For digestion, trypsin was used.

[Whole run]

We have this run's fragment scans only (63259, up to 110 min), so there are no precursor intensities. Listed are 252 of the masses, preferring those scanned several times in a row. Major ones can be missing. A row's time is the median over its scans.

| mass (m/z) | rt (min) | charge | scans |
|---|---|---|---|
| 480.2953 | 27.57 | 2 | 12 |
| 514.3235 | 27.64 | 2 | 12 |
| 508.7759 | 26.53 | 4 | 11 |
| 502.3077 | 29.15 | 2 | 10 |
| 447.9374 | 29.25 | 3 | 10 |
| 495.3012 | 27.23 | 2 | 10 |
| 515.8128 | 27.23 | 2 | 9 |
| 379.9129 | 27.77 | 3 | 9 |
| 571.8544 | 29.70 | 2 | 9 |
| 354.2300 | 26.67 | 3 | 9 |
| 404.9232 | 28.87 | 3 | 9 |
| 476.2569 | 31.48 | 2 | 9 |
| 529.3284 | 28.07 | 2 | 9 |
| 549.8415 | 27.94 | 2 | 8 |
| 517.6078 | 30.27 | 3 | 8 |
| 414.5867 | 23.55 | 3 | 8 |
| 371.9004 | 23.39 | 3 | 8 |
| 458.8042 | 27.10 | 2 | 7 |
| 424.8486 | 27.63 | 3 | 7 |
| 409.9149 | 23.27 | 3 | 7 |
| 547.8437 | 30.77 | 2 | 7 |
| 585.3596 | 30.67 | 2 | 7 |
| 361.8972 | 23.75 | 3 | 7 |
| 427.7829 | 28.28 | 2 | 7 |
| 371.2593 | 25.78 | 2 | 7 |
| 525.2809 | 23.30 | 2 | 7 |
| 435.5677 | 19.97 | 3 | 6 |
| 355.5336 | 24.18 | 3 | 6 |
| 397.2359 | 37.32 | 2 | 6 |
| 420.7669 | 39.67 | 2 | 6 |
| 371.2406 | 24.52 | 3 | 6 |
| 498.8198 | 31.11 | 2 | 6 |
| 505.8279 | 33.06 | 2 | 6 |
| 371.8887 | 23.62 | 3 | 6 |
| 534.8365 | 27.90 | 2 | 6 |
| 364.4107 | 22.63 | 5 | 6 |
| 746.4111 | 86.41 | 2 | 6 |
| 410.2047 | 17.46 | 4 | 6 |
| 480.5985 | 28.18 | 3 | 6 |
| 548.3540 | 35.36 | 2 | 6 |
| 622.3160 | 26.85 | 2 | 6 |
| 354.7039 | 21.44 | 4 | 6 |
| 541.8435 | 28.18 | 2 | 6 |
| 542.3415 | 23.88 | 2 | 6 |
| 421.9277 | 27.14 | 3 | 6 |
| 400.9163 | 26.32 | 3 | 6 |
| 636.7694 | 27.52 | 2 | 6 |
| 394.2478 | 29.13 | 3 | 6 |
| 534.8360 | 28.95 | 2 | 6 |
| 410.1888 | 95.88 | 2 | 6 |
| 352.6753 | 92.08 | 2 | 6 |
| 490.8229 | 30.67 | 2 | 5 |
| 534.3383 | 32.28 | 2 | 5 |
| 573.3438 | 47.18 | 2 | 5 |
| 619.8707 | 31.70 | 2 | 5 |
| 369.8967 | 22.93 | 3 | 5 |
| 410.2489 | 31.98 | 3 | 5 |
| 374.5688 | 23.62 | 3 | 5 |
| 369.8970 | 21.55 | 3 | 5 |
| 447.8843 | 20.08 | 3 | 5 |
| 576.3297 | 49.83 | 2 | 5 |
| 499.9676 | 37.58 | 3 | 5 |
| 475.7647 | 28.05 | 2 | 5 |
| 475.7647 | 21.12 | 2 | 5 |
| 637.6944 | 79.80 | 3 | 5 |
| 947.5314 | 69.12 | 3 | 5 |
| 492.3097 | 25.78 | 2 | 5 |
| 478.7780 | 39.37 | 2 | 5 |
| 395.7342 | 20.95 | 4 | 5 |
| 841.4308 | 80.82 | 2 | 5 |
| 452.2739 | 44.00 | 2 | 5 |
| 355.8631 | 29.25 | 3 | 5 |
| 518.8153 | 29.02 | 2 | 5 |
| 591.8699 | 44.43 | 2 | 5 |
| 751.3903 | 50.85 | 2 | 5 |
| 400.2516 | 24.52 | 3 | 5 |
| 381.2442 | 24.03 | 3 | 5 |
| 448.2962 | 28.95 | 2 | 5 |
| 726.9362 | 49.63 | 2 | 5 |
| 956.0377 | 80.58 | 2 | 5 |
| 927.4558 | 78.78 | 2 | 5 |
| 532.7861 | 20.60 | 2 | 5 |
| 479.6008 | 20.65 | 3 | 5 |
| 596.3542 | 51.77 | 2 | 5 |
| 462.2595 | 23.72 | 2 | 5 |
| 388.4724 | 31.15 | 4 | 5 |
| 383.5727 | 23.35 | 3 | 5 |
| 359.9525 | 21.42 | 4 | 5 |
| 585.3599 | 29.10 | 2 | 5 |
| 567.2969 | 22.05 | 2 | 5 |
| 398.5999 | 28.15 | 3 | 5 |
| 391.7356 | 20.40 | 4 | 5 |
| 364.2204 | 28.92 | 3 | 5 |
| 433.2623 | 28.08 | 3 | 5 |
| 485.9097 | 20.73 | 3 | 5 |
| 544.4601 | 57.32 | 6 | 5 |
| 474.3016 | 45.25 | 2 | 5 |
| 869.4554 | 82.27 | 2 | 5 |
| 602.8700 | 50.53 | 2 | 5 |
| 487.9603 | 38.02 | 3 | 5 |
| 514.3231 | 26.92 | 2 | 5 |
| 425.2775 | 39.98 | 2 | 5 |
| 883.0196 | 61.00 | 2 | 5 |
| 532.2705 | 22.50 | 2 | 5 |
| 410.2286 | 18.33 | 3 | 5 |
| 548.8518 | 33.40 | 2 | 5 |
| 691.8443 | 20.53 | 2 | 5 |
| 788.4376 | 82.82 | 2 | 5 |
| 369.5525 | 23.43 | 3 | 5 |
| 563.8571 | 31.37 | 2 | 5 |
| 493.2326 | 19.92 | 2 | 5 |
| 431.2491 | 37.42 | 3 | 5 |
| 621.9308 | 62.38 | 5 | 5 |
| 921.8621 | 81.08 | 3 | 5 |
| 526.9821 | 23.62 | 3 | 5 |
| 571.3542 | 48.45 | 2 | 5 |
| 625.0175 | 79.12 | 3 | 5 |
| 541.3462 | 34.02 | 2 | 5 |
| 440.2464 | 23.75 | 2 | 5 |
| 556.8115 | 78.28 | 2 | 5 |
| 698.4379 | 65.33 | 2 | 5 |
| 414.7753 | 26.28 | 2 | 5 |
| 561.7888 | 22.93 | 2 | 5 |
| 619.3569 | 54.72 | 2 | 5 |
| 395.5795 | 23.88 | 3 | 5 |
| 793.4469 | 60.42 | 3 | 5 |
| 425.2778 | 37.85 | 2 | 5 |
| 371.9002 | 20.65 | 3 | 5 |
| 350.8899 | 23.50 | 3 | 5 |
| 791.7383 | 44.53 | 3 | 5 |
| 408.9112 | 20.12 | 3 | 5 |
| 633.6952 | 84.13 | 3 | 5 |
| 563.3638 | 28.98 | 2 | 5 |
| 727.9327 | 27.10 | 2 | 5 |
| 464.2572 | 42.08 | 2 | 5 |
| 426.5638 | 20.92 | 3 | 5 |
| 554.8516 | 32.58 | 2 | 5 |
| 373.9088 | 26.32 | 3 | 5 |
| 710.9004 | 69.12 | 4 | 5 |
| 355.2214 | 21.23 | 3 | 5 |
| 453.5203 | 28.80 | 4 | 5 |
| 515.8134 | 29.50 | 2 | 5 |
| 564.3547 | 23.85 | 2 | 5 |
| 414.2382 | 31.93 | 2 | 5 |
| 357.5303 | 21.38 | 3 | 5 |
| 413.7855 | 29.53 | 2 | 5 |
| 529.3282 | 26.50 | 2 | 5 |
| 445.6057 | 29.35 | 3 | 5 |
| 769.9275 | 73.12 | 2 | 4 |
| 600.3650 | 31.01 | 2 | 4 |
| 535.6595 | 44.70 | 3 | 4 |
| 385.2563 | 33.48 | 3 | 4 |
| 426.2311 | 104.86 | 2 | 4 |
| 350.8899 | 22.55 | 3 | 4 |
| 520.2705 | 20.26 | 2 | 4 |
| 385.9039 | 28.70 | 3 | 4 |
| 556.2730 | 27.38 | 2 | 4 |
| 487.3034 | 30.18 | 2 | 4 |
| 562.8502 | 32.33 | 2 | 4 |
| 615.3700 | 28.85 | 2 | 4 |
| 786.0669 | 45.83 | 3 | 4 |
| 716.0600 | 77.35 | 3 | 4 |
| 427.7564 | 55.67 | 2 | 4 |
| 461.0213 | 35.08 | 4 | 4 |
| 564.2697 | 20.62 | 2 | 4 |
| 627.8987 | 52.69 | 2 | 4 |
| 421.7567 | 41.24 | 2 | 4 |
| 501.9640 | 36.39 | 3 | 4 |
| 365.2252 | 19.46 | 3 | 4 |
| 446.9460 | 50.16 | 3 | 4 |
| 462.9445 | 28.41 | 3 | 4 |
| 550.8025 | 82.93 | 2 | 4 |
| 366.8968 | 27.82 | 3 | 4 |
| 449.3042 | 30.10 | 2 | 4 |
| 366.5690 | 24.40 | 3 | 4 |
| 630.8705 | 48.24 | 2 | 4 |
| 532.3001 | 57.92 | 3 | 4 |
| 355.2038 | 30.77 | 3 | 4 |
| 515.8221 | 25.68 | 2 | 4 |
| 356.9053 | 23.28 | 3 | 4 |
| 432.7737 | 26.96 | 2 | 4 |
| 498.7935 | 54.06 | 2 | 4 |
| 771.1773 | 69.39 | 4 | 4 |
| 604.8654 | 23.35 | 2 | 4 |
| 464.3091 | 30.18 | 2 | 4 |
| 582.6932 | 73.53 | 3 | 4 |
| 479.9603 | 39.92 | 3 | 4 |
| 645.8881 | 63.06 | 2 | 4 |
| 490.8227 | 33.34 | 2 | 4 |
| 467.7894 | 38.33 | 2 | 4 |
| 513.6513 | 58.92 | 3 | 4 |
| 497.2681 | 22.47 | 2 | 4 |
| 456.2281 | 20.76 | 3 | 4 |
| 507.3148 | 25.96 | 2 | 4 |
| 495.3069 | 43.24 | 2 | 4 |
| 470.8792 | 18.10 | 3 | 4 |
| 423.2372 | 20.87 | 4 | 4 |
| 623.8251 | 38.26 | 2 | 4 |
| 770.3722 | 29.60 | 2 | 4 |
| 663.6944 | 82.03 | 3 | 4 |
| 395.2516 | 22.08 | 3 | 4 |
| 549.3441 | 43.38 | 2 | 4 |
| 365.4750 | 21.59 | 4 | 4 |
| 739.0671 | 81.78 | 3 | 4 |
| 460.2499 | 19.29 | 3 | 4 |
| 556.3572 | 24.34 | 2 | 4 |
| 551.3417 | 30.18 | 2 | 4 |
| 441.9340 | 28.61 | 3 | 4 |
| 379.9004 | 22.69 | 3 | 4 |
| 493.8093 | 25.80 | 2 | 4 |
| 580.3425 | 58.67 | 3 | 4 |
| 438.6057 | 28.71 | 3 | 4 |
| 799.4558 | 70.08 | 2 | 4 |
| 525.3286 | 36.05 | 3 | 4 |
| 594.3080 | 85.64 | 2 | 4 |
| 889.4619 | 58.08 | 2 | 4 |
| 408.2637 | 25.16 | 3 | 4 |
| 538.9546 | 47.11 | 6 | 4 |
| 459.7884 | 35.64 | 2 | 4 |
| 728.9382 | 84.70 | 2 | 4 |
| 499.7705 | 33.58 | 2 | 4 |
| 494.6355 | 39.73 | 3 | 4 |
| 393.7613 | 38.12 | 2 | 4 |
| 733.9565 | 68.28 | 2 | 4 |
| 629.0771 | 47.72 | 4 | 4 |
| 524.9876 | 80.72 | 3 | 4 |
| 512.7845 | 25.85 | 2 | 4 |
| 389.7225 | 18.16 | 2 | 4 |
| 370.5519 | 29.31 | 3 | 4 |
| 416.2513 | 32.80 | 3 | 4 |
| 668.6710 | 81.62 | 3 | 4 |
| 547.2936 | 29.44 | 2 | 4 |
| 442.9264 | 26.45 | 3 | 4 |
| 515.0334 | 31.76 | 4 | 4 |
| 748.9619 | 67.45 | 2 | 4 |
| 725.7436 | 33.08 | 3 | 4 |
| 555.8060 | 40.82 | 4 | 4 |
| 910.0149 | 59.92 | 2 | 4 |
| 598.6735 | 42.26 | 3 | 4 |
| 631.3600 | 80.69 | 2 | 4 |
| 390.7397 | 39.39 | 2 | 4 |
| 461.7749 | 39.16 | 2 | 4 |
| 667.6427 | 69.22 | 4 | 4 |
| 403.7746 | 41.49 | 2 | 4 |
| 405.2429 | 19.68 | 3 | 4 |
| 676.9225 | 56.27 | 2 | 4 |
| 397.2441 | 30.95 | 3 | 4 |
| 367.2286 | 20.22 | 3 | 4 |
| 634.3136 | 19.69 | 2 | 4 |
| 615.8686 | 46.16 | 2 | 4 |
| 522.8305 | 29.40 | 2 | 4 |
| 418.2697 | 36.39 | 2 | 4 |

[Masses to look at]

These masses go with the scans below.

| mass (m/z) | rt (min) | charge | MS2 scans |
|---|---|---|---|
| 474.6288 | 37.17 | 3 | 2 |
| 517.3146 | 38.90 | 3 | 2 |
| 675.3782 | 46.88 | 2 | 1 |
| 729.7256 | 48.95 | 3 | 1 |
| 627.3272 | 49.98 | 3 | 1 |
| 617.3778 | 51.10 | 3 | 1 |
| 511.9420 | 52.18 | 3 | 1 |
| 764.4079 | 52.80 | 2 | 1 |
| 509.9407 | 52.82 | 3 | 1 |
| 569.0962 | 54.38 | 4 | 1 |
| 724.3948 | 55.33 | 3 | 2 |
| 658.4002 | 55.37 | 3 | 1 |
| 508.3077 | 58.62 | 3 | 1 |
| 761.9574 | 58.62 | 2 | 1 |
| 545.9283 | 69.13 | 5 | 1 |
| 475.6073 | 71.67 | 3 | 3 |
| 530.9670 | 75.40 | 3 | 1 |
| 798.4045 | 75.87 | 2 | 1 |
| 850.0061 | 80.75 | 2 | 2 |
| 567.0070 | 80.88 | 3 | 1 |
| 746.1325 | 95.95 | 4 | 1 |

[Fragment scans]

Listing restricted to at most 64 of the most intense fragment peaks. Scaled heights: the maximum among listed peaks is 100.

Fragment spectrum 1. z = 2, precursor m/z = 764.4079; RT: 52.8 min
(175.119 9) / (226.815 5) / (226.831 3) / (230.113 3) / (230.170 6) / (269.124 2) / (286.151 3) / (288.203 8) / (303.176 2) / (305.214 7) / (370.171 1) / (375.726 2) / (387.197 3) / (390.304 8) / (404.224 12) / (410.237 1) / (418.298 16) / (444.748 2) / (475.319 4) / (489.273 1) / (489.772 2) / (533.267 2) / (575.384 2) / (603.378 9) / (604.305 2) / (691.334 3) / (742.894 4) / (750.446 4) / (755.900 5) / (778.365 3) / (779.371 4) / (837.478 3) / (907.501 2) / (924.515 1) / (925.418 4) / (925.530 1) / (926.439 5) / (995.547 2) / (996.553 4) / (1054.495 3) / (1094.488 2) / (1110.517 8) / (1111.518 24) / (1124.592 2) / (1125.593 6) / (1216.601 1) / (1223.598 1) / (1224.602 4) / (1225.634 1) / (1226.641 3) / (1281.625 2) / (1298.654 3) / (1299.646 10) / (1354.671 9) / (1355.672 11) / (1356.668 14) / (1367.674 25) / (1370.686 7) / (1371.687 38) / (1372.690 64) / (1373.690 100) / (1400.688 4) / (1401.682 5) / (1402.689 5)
Leading candidate: (+304.21)-LGQFSSAETQR
Posterior probability: 99%
Fragment matches:
418.30  b1
404.22  y3
175.12  y1
603.38  b3
390.30  a1
1110.52  y10
305.21  intact tag
755.90  p-17^2
475.32  b2
750.45  b4
778.37  y7
837.48  b5
286.15  y2-17
691.33  y6
387.20  y3-17
1124.59  b8
995.55  b7
303.18  y2
533.27  y4
604.31  y5
575.38  a3
924.52  b6
1225.63  b9

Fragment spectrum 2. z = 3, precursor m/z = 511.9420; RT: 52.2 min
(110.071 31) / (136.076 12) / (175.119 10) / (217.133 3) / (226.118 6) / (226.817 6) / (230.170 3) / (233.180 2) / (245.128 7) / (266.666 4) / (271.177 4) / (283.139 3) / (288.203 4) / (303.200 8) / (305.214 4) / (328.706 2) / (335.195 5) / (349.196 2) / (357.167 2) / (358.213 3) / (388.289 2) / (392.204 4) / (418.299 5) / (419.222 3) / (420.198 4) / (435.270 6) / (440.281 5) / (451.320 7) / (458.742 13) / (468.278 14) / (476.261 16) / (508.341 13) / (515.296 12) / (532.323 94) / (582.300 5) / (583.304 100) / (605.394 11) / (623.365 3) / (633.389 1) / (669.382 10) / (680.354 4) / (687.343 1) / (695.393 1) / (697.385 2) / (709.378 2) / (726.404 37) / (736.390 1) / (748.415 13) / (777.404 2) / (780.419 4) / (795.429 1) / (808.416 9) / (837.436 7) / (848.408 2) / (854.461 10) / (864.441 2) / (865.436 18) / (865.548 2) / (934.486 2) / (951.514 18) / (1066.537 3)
Leading candidate: (+304.21)-YDPQGHPFLR
Posterior probability: 99%
Fragment matches:
583.30  b2
532.32  y4
726.40  y6
110.07  imm H
951.51  y8
865.44  b5
476.26  y8^2
468.28  b1
136.08  imm Y
515.30  y4-17
175.12  y1
854.46  y7
669.38  y5
808.42  b4
245.13  internal PF
837.44  y7-17
435.27  y3
226.12  internal PQ
335.20  y5^2
440.28  a1
305.21  intact tag
266.67  y4^2
680.35  b3
780.42  a4
271.18  y2-17
420.20  internal PQGH
288.20  y2
1066.54  y9
419.22  y7-17^2
358.21  internal PFL
217.13  internal PF-28
283.14  internal PQG
848.41  b5-17
934.49  y8-17
709.38  y6-17

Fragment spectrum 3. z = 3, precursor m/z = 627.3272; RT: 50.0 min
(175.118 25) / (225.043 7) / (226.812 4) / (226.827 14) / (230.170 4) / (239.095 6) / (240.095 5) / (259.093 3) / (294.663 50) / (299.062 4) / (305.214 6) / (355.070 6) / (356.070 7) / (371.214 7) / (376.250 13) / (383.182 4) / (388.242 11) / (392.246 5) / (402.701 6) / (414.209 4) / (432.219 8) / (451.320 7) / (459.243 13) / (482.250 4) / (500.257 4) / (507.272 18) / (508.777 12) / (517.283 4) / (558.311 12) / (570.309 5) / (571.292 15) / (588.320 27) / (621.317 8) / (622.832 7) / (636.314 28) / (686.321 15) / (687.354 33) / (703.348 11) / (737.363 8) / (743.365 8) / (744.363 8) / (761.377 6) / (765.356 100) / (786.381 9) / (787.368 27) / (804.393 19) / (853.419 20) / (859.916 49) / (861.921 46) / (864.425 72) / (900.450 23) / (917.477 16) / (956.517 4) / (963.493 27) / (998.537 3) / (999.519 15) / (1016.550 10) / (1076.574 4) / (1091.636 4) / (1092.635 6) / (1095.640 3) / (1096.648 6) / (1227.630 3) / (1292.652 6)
Leading candidate: (+304.21)-SDEEVVLTDAEGRR
Posterior probability: 99%
Fragment matches:
765.36  b4
864.43  b5
294.66  y5^2
687.35  y12^2
636.31  b3
963.49  b6
787.37  y7-17
588.32  y5
175.12  y1
900.45  y8-17
804.39  y7
507.27  b2
917.48  y8
999.52  y9-17
686.32  y6-17
571.29  y5-17
459.24  y8^2
558.31  y10^2
508.78  y9^2
703.35  y6
388.24  y3
1016.55  y9
786.38  y7-18
621.32  p-18^3
737.36  a4
622.83  y11^2
371.21  y3-17
402.70  y7^2
1292.65  b9
305.21  intact tag
392.25  b1
570.31  y5-18
414.21  internal AEGR
517.28  y4
1076.57  b7
500.26  y4-17
1227.63  y11-17
998.54  y9-18
259.09  internal EE

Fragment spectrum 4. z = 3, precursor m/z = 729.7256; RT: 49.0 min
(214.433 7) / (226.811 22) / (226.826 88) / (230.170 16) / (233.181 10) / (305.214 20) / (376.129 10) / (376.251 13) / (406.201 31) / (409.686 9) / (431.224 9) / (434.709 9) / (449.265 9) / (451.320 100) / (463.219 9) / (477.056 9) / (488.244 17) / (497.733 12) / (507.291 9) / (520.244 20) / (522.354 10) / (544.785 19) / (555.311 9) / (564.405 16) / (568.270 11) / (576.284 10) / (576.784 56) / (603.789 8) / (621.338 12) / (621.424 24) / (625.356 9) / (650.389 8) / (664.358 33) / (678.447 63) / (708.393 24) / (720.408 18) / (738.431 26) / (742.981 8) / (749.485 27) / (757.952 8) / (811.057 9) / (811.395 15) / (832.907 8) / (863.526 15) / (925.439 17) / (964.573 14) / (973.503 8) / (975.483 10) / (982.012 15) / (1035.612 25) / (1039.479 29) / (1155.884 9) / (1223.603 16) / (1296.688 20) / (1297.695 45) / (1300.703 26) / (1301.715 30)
Leading candidate: (+304.21)-GSSQM(+15.99)GGNIATNAGGIK(+304.21)
Posterior probability: 99%
Fragment matches:
451.32  y1
678.45  y4
664.36  b4
1039.48  b8
749.49  y5
1035.61  y8
708.39  p-64^3
621.42  y3
305.21  intact tag
925.44  b7
564.41  y2
1223.60  b10
863.53  y6
811.40  b5
964.57  y7
975.48  b8-64
376.13  internal M(+15.99)GGN
449.27  b2

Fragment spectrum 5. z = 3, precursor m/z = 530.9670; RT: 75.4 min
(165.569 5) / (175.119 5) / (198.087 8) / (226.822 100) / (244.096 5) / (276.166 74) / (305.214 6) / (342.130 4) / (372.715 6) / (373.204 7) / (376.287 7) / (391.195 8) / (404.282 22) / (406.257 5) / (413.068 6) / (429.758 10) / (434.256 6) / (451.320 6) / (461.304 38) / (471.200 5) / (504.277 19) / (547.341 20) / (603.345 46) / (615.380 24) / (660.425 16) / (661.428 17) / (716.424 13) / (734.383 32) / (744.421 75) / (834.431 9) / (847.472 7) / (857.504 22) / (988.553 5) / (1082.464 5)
Leading candidate: (+304.21)-VGPGELMVIDTR
Posterior probability: 99%
Fragment matches:
744.42  b5
276.17  y2
603.35  y5
461.30  b2
734.38  y6
615.38  b4
404.28  b1
857.50  b6
504.28  y4
716.42  a5
391.20  y3
847.47  y7
376.29  a1
305.21  intact tag
175.12  y1
988.55  b7

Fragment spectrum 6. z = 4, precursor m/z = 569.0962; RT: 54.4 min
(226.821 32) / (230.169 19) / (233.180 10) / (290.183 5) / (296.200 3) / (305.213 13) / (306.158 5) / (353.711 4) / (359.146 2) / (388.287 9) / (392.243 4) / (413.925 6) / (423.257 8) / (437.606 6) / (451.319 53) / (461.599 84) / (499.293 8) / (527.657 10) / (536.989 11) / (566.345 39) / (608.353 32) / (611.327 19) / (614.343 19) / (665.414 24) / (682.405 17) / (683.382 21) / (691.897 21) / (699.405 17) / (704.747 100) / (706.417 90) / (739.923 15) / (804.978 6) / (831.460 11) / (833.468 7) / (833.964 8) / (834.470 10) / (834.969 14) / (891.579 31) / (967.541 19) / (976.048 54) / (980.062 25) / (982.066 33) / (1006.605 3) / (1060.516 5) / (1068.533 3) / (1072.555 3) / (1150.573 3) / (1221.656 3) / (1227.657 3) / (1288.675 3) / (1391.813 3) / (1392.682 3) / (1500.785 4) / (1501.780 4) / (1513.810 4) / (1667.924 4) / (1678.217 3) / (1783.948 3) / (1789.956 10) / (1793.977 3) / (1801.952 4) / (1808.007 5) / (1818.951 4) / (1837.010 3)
Leading candidate: (+304.21)-SGTRK(+304.21)EDLLVDK(+304.21)
Posterior probability: 99%
Fragment matches:
706.42  b4
461.60  b7^3
451.32  y1
566.35  y2
608.35  b11^3
891.58  y5
665.41  y3
683.38  b7-17^2
691.90  b7^2
739.92  b8-17^2
305.21  intact tag
536.99  b9^3
423.26  b6^3
499.29  b8^3
804.98  b9^2
392.24  b1
353.71  b4^2
1006.61  y6

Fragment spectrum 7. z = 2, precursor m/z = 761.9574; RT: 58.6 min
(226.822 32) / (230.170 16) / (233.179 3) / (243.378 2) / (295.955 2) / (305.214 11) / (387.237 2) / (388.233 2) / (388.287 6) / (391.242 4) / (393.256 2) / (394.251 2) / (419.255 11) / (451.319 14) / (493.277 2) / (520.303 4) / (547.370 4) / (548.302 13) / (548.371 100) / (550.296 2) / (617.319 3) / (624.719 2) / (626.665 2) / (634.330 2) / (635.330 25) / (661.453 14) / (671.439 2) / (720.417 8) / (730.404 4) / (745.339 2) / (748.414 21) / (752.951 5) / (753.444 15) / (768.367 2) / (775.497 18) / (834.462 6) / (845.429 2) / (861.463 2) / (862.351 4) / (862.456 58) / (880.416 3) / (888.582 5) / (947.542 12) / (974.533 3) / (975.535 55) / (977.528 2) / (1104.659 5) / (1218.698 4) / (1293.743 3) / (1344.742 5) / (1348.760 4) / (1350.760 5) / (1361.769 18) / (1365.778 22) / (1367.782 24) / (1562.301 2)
Leading candidate: (+304.21)-NESINLPK(+304.21)
Posterior probability: 99%
Fragment matches:
548.37  y2
862.46  b5
975.54  b6
635.33  b3
748.41  b4
775.50  y4
753.44  p-17^2
451.32  y1
661.45  y3
548.30  b2
947.54  a6
419.26  b1
305.21  intact tag
720.42  a4
834.46  a5
752.95  p-18^2
888.58  y5
1104.66  y7
520.30  a2
730.40  b4-18
617.32  b3-18
845.43  b5-17

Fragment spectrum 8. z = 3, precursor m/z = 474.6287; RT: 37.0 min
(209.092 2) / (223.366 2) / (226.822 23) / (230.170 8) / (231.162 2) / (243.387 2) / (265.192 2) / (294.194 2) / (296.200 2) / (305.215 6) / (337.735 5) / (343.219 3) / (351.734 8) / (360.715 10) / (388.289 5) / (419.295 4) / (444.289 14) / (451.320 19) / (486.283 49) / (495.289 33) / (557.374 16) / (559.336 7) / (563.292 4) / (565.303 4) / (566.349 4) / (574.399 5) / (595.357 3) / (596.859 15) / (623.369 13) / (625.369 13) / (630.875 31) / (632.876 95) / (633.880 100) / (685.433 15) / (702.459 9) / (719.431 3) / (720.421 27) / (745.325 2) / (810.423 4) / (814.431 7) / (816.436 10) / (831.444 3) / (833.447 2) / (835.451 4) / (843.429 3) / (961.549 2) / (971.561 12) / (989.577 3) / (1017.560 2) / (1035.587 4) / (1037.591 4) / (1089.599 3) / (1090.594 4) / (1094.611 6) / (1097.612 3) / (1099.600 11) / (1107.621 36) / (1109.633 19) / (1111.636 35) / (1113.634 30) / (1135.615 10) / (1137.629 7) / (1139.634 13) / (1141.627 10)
Leading candidate: (+304.21)-RIQPGDK(+304.21)
Posterior probability: 99%
Fragment matches:
486.28  b6^2
720.42  y4
451.32  y1
557.37  b2-17
685.43  b3-17
623.37  y3
971.56  b6
360.72  y4^2
702.46  b3
351.73  b3^2
305.22  intact tag
574.40  b2
566.35  y2
343.22  b3-17^2
231.16  b1^2

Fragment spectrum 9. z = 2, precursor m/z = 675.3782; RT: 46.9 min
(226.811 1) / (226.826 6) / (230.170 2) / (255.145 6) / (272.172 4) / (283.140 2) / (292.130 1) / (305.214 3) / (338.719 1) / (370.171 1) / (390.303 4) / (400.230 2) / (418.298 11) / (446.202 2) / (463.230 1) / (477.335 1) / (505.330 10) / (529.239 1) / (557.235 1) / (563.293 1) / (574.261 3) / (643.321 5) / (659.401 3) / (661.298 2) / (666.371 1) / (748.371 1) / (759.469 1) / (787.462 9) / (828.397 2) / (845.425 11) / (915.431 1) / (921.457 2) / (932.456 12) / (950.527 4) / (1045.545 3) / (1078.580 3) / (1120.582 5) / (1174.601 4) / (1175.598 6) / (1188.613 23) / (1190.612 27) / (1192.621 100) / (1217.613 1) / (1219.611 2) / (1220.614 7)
Leading candidate: (+304.21)-LSPGQYQPR
Posterior probability: 99%
Fragment matches:
932.46  y8
845.43  y7
418.30  b1
505.33  b2
787.46  b5
255.15  y2-17
272.17  y2
950.53  b6
390.30  a1
1078.58  b7
305.21  intact tag
574.26  internal PGQYQ
659.40  b4
828.40  y7-17
283.14  internal PGQ
446.20  internal PGQY
400.23  y3
748.37  y6
915.43  y8-17
563.29  y4
370.17  internal SPGQ
666.37  p-18^2
759.47  a5
477.34  a2

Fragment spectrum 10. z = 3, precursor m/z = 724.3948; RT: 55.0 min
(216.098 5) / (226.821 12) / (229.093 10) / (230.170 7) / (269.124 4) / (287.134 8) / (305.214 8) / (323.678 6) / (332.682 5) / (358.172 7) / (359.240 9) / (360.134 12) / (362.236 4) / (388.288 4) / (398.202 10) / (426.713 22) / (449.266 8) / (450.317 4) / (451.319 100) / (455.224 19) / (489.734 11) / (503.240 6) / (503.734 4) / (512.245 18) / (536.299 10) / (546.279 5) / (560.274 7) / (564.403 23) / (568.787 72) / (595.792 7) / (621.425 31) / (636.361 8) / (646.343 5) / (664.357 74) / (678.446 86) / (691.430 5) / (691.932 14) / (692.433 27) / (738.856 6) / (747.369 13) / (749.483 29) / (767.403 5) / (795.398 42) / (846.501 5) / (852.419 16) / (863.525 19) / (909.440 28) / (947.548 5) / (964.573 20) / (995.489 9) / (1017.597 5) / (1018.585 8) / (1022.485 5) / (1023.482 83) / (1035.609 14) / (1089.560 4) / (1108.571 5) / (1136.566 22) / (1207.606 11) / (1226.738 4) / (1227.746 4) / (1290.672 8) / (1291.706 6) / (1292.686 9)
Compared with scan 4, this peptide measures about 15.99 Da lighter. Shared peaks include that scan's y1, y2, y3, y4, y5, y6, y7 and y8. Shifted by that mass: that scan's b5 to 795.40, b7 to 909.44, b8 to 1023.48, b10 to 1207.61.
Leading candidate: (+304.21)-GSSQMGGNIATNAGGIK(+304.21)
Posterior probability: 99%
Fragment matches:
451.32  y1
678.45  y4
1023.48  b8
664.36  b4
795.40  b5
621.43  y3
749.48  y5
909.44  b7
564.40  y2
1136.57  b9
964.57  y7
863.53  y6
852.42  b6
1035.61  y8
360.13  internal MGGN
1207.61  b10
536.30  b3
229.09  internal GGN
995.49  a8
449.27  b2
287.13  internal ATN
636.36  a4
305.21  intact tag
1018.59  y8-17
358.17  internal ATNA
646.34  b4-18
1108.57  a9
947.55  y7-17
1017.60  y8-18
216.10  internal SQ
846.50  y6-17
767.40  a5
362.24  b1
269.12  internal ATN-18

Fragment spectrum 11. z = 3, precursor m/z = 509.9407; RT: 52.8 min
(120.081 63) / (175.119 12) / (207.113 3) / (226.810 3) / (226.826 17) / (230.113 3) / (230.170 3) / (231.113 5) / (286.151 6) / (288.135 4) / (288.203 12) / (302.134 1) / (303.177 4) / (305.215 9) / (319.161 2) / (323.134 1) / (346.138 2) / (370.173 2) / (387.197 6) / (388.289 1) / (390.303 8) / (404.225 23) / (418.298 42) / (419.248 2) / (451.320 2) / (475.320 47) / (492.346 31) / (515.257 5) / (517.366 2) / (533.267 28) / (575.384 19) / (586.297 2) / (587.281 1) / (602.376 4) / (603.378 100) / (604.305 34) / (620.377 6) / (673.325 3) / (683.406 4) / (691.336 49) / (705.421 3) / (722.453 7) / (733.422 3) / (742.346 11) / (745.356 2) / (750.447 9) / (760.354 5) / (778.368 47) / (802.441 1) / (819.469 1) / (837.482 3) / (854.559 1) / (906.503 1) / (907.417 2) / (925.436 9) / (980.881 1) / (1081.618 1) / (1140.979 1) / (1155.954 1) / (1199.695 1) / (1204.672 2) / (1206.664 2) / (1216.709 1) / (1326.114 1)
Same neutral mass as scan 1, at another charge and at about the same time. Shared peaks include scan 1's b5, y1, y2, y3, y4, y5, y6 and y7.
Leading candidate: (+304.21)-LGQFSSAETQR
Posterior probability: 99%
Fragment matches:
603.38  b3
120.08  imm F
691.34  y6
475.32  b2
778.37  y7
418.30  b1
604.31  y5
533.27  y4
404.23  y3
575.38  a3
175.12  y1
925.44  y8
750.45  b4
305.22  intact tag
390.30  a1
722.45  a4
286.15  y2-17
387.20  y3-17
515.26  y4-18
760.35  y7-18
303.18  y2
673.33  y6-18
230.11  internal TQ
733.42  b4-17
837.48  b5
586.30  y5-18
302.13  internal AET
819.47  b5-18
587.28  y5-17
906.50  b6-18

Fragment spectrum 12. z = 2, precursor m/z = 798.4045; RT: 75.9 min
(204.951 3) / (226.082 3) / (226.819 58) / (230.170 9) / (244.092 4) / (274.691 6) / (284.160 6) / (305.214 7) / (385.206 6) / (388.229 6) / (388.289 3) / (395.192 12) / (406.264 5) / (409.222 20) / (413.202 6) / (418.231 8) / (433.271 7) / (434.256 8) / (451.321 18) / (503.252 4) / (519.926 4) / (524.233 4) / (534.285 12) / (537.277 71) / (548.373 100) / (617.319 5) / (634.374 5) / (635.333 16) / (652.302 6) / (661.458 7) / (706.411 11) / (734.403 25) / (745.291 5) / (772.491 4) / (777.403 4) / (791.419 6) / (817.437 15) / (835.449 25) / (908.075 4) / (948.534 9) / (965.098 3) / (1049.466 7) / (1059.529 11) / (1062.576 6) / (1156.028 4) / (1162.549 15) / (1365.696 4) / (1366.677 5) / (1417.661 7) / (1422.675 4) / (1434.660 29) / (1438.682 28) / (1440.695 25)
Leading candidate: (+304.21)-ELSYFDGTFGR
Posterior probability: 98%
Fragment matches:
537.28  y5
1162.55  y10
1059.53  b6
434.26  b1
305.21  intact tag
1049.47  y9
652.30  y6
634.37  b3
406.26  a1

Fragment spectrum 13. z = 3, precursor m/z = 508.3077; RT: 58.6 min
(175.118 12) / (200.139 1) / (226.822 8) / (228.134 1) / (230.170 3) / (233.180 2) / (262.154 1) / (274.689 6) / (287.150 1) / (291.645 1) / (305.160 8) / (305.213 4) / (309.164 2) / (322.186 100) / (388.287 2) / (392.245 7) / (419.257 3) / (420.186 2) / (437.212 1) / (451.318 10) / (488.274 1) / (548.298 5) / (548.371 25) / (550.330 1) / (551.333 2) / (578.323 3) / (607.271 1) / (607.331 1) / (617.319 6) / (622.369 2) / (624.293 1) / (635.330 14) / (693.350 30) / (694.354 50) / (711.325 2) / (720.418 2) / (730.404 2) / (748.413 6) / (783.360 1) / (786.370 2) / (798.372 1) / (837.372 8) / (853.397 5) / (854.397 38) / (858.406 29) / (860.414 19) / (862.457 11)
Same neutral mass as scan 7, at another charge and at about the same time. Shared peaks include scan 7's b1, b2, b3, b4, b5, y1 and y2.
Leading candidate: (+304.21)-NESINLPK(+304.21)
Posterior probability: 99%
Fragment matches:
548.37  y2
635.33  b3
862.46  b5
451.32  y1
274.69  y2^2
748.41  b4
617.32  b3-18
548.30  b2
305.21  intact tag
419.26  b1
720.42  a4
730.40  b4-18
607.33  a3

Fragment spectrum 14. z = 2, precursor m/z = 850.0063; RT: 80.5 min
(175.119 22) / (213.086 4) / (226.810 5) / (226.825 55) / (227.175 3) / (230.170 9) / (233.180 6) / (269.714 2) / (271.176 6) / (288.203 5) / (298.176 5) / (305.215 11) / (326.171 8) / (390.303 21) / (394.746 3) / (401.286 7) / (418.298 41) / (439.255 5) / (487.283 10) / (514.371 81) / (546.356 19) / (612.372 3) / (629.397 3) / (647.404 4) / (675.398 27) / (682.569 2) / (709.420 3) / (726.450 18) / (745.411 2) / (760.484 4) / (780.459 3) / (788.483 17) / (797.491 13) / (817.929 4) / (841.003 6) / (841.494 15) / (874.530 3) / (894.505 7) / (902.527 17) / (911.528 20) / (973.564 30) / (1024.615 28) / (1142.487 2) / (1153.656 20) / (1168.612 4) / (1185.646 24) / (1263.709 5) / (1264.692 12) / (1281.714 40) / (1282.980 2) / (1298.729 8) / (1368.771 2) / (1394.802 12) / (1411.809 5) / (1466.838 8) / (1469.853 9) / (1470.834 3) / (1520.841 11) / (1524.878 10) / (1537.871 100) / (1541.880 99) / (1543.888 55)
Leading candidate: (+304.21)-LQELNAPDIIIR
Posterior probability: 99%
Fragment matches:
514.37  y4
418.30  b1
1281.71  y11
973.56  b6
1024.62  y9
675.40  b3
1185.65  b8
175.12  y1
390.30  a1
911.53  y8
1153.66  y10
546.36  b2
726.45  y6
902.53  b5
788.48  b4
841.49  p-17^2
797.49  y7
1264.69  y11-17
305.22  intact tag
1298.73  b9
326.17  internal PDI
894.51  y8-17
401.29  y3
271.18  y2-17
841.00  p-18^2
288.20  y2
1411.81  b10
1263.71  y11-18
439.26  internal PDII
760.48  a4
213.09  internal PD
647.40  a3
1168.61  b8-17
612.37  y5-17
874.53  a5
227.18  internal II
709.42  y6-17
629.40  y5
780.46  y7-17

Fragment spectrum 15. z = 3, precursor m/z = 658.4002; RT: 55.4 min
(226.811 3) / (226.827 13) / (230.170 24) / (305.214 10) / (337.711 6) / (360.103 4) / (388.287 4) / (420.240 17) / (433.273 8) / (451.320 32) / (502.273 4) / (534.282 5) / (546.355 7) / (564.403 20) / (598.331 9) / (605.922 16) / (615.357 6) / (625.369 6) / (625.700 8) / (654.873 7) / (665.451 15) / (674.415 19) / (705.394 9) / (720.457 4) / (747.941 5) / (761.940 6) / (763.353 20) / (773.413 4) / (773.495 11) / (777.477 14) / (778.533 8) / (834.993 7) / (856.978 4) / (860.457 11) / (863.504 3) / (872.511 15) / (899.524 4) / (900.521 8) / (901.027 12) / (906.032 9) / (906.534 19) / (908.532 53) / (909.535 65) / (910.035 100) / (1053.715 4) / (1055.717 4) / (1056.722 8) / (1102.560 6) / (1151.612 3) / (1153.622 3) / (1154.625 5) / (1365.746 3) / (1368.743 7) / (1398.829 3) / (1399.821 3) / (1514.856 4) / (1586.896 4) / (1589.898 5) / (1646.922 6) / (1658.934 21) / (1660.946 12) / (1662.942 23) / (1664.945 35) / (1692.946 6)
Leading candidate: (+304.21)-DNGGDK(+304.21)LTIK(+304.21)
Posterior probability: 99%
Fragment matches:
451.32  y1
763.35  b5
564.40  y2
420.24  b1
605.92  y5^2
665.45  y3
777.48  y9^2
305.21  intact tag
598.33  b6^2
705.39  b8^2
778.53  y4
654.87  b7^2
761.94  b9^2
534.28  b2
720.46  y8^2
Apparently also in the isolation window: (+304.21)-QLQVVNQSSALAQQR, 3+, precursor 658.71. Ions: y4 502.27, b2 546.36, y5 615.36, b3 674.42, y8 860.46, y10 1102.56

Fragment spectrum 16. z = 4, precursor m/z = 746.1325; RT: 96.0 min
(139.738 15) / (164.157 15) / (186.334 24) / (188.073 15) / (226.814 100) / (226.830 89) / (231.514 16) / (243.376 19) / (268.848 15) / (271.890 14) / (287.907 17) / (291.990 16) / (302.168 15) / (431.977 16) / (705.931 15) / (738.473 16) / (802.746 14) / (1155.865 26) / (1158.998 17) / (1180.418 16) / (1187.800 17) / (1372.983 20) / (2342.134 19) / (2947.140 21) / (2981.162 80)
Leading candidate: not identified

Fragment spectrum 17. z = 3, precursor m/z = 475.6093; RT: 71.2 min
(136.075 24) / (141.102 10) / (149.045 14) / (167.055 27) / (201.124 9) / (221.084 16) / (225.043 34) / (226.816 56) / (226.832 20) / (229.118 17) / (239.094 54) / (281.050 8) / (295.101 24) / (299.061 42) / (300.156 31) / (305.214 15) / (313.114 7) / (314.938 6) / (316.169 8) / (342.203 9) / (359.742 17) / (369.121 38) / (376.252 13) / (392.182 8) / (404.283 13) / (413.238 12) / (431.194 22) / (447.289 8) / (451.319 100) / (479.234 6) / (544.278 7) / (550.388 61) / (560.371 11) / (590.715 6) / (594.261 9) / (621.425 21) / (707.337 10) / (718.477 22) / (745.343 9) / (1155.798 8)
Leading candidate: IDLAMYPAVK(+304.21)
Posterior probability: 99%
Fragment matches:
451.32  y1
550.39  y2
300.16  internal DLA
136.08  imm Y
718.48  y4
431.19  internal DLAM
621.43  y3
229.12  b2
359.74  y4^2
305.21  intact tag
413.24  b4
707.34  b6
201.12  a2
342.20  b3
316.17  internal LAM
544.28  b5
479.23  internal LAMY

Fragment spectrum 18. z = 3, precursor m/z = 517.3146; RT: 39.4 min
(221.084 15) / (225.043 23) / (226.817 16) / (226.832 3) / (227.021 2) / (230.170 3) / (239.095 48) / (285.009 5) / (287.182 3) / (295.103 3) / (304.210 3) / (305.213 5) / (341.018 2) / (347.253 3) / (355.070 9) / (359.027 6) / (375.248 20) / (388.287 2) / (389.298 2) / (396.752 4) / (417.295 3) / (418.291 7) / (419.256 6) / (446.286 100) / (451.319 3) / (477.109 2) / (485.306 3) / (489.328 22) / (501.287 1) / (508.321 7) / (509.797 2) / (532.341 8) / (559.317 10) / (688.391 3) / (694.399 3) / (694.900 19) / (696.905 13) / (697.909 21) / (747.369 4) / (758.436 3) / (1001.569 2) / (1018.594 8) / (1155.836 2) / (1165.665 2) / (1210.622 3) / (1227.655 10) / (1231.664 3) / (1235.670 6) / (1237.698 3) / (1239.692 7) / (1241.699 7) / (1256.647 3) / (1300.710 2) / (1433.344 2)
Leading candidate: (+304.21)-NIPEANRK(+304.21)
Posterior probability: 90%
Fragment matches:
532.34  b2
1018.59  y6
419.26  b1
305.21  intact tag
396.75  y4^2
758.44  b4
304.21  y2^2
451.32  y1
1001.57  y6-17
509.80  y6^2
501.29  y6-17^2

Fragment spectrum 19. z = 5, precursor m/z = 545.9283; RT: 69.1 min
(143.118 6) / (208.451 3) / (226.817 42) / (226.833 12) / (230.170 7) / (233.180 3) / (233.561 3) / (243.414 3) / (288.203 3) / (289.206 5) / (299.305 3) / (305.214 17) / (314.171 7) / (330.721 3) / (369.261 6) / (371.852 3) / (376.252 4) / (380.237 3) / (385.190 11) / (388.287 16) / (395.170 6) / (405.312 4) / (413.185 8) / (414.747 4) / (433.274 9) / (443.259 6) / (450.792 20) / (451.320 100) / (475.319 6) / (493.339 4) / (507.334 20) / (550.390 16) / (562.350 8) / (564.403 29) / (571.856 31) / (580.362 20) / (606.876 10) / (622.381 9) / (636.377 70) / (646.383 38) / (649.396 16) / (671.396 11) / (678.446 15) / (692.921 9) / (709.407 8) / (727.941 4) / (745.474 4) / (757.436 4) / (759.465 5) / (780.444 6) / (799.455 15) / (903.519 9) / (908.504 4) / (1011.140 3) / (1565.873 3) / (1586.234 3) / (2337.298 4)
Leading candidate: (+304.21)-K(+304.21)YIEEIEK(+304.21)AEEK(+304.21)
Posterior probability: 99%
Fragment matches:
451.32  y1
636.38  b5^2
571.86  b4^2
450.79  b2^2
507.33  b3^2
580.36  y2
305.21  intact tag
649.40  b8^3
671.40  y6^2
606.88  y5^2
692.92  b6^2
562.35  y2-18
709.41  y3
780.44  y4
369.26  b1^2
757.44  b7^2
727.94  y7^2

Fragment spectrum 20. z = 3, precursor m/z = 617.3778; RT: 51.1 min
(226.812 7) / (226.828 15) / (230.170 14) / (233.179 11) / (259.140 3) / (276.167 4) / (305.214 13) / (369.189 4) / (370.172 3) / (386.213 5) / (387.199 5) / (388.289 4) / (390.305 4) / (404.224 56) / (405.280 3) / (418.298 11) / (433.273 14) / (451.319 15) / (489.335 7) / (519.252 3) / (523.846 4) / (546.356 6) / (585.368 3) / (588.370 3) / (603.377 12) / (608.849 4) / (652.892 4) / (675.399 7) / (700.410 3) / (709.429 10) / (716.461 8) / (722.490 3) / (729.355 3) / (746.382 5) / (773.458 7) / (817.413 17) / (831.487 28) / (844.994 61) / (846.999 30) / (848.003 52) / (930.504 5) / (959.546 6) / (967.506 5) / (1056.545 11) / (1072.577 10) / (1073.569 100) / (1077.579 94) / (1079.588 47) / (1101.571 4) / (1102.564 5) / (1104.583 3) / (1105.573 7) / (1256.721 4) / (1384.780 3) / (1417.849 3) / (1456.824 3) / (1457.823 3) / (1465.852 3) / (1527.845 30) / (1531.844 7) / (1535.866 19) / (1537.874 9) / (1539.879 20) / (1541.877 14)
Leading candidate: (+304.21)-QLEEYK(+304.21)K(+304.21)
Posterior probability: 90%
Fragment matches:
451.32  y1
433.27  b1
305.21  intact tag
709.43  y6^2
675.40  b3
546.36  b2
967.51  b5
523.85  y3^2
652.89  y5^2
405.28  a1
588.37  y4^2
700.41  b6^2
1417.85  y6
Apparently also in the isolation window: (+304.21)-LANLDQTR, 2+, precursor 617.86. Ions: y2 276.17, y3 404.22, b2 489.34, y4 519.25, b3 603.38, b4 716.46, y6 746.38, y7 817.41, b5 831.49, b6 959.55

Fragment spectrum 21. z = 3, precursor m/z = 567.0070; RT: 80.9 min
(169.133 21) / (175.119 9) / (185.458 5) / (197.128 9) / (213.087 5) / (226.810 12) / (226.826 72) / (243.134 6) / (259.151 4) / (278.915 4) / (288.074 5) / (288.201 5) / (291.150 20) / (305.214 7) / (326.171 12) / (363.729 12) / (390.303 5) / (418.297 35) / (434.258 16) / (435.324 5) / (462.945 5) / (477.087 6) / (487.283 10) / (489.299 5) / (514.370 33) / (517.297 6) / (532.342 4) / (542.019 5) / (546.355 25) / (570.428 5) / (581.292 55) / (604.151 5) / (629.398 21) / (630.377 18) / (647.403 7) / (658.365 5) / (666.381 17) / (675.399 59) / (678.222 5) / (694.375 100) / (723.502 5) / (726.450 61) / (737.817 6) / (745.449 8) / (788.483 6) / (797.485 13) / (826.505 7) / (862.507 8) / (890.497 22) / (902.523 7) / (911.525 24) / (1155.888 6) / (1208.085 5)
Same neutral mass as scan 14, at another charge and at about the same time. Recurring here: that scan's b5, y1, y2, y4, y5, y6, y7 and y8.
Leading candidate: (+304.21)-LQELNAPDIIIR
Posterior probability: 99%
Fragment matches:
726.45  y6
675.40  b3
418.30  b1
514.37  y4
546.36  b2
911.53  y8
629.40  y5
797.49  y7
326.17  internal PDI
363.73  y6^2
175.12  y1
902.52  b5
305.21  intact tag
647.40  a3
788.48  b4
288.20  y2
390.30  a1

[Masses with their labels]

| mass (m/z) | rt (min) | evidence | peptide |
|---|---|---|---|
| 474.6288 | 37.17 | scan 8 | (+304.21)-RIQPGDK(+304.21) |
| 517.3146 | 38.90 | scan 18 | (+304.21)-NIPEANRK(+304.21) |
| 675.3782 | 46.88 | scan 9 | (+304.21)-LSPGQYQPR |
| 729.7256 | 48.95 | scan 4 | (+304.21)-GSSQM(+15.99)GGNIATNAGGIK(+304.21) |
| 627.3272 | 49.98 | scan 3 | (+304.21)-SDEEVVLTDAEGRR |
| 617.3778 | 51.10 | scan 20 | (+304.21)-QLEEYK(+304.21)K(+304.21) |
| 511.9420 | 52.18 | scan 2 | (+304.21)-YDPQGHPFLR |
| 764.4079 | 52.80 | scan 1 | (+304.21)-LGQFSSAETQR |
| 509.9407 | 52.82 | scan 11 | (+304.21)-LGQFSSAETQR |
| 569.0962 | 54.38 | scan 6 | (+304.21)-SGTRK(+304.21)EDLLVDK(+304.21) |
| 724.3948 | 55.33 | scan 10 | (+304.21)-GSSQMGGNIATNAGGIK(+304.21) |
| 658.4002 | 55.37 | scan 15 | (+304.21)-DNGGDK(+304.21)LTIK(+304.21) |
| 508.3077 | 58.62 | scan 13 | (+304.21)-NESINLPK(+304.21) |
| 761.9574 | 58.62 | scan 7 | (+304.21)-NESINLPK(+304.21) |
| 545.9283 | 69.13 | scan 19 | (+304.21)-K(+304.21)YIEEIEK(+304.21)AEEK(+304.21) |
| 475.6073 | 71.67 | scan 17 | IDLAMYPAVK(+304.21) |
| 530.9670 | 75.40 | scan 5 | (+304.21)-VGPGELMVIDTR |
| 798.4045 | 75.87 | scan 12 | (+304.21)-ELSYFDGTFGR |
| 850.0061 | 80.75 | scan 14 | (+304.21)-LQELNAPDIIIR |
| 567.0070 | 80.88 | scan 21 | (+304.21)-LQELNAPDIIIR |
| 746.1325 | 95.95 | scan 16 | unassigned |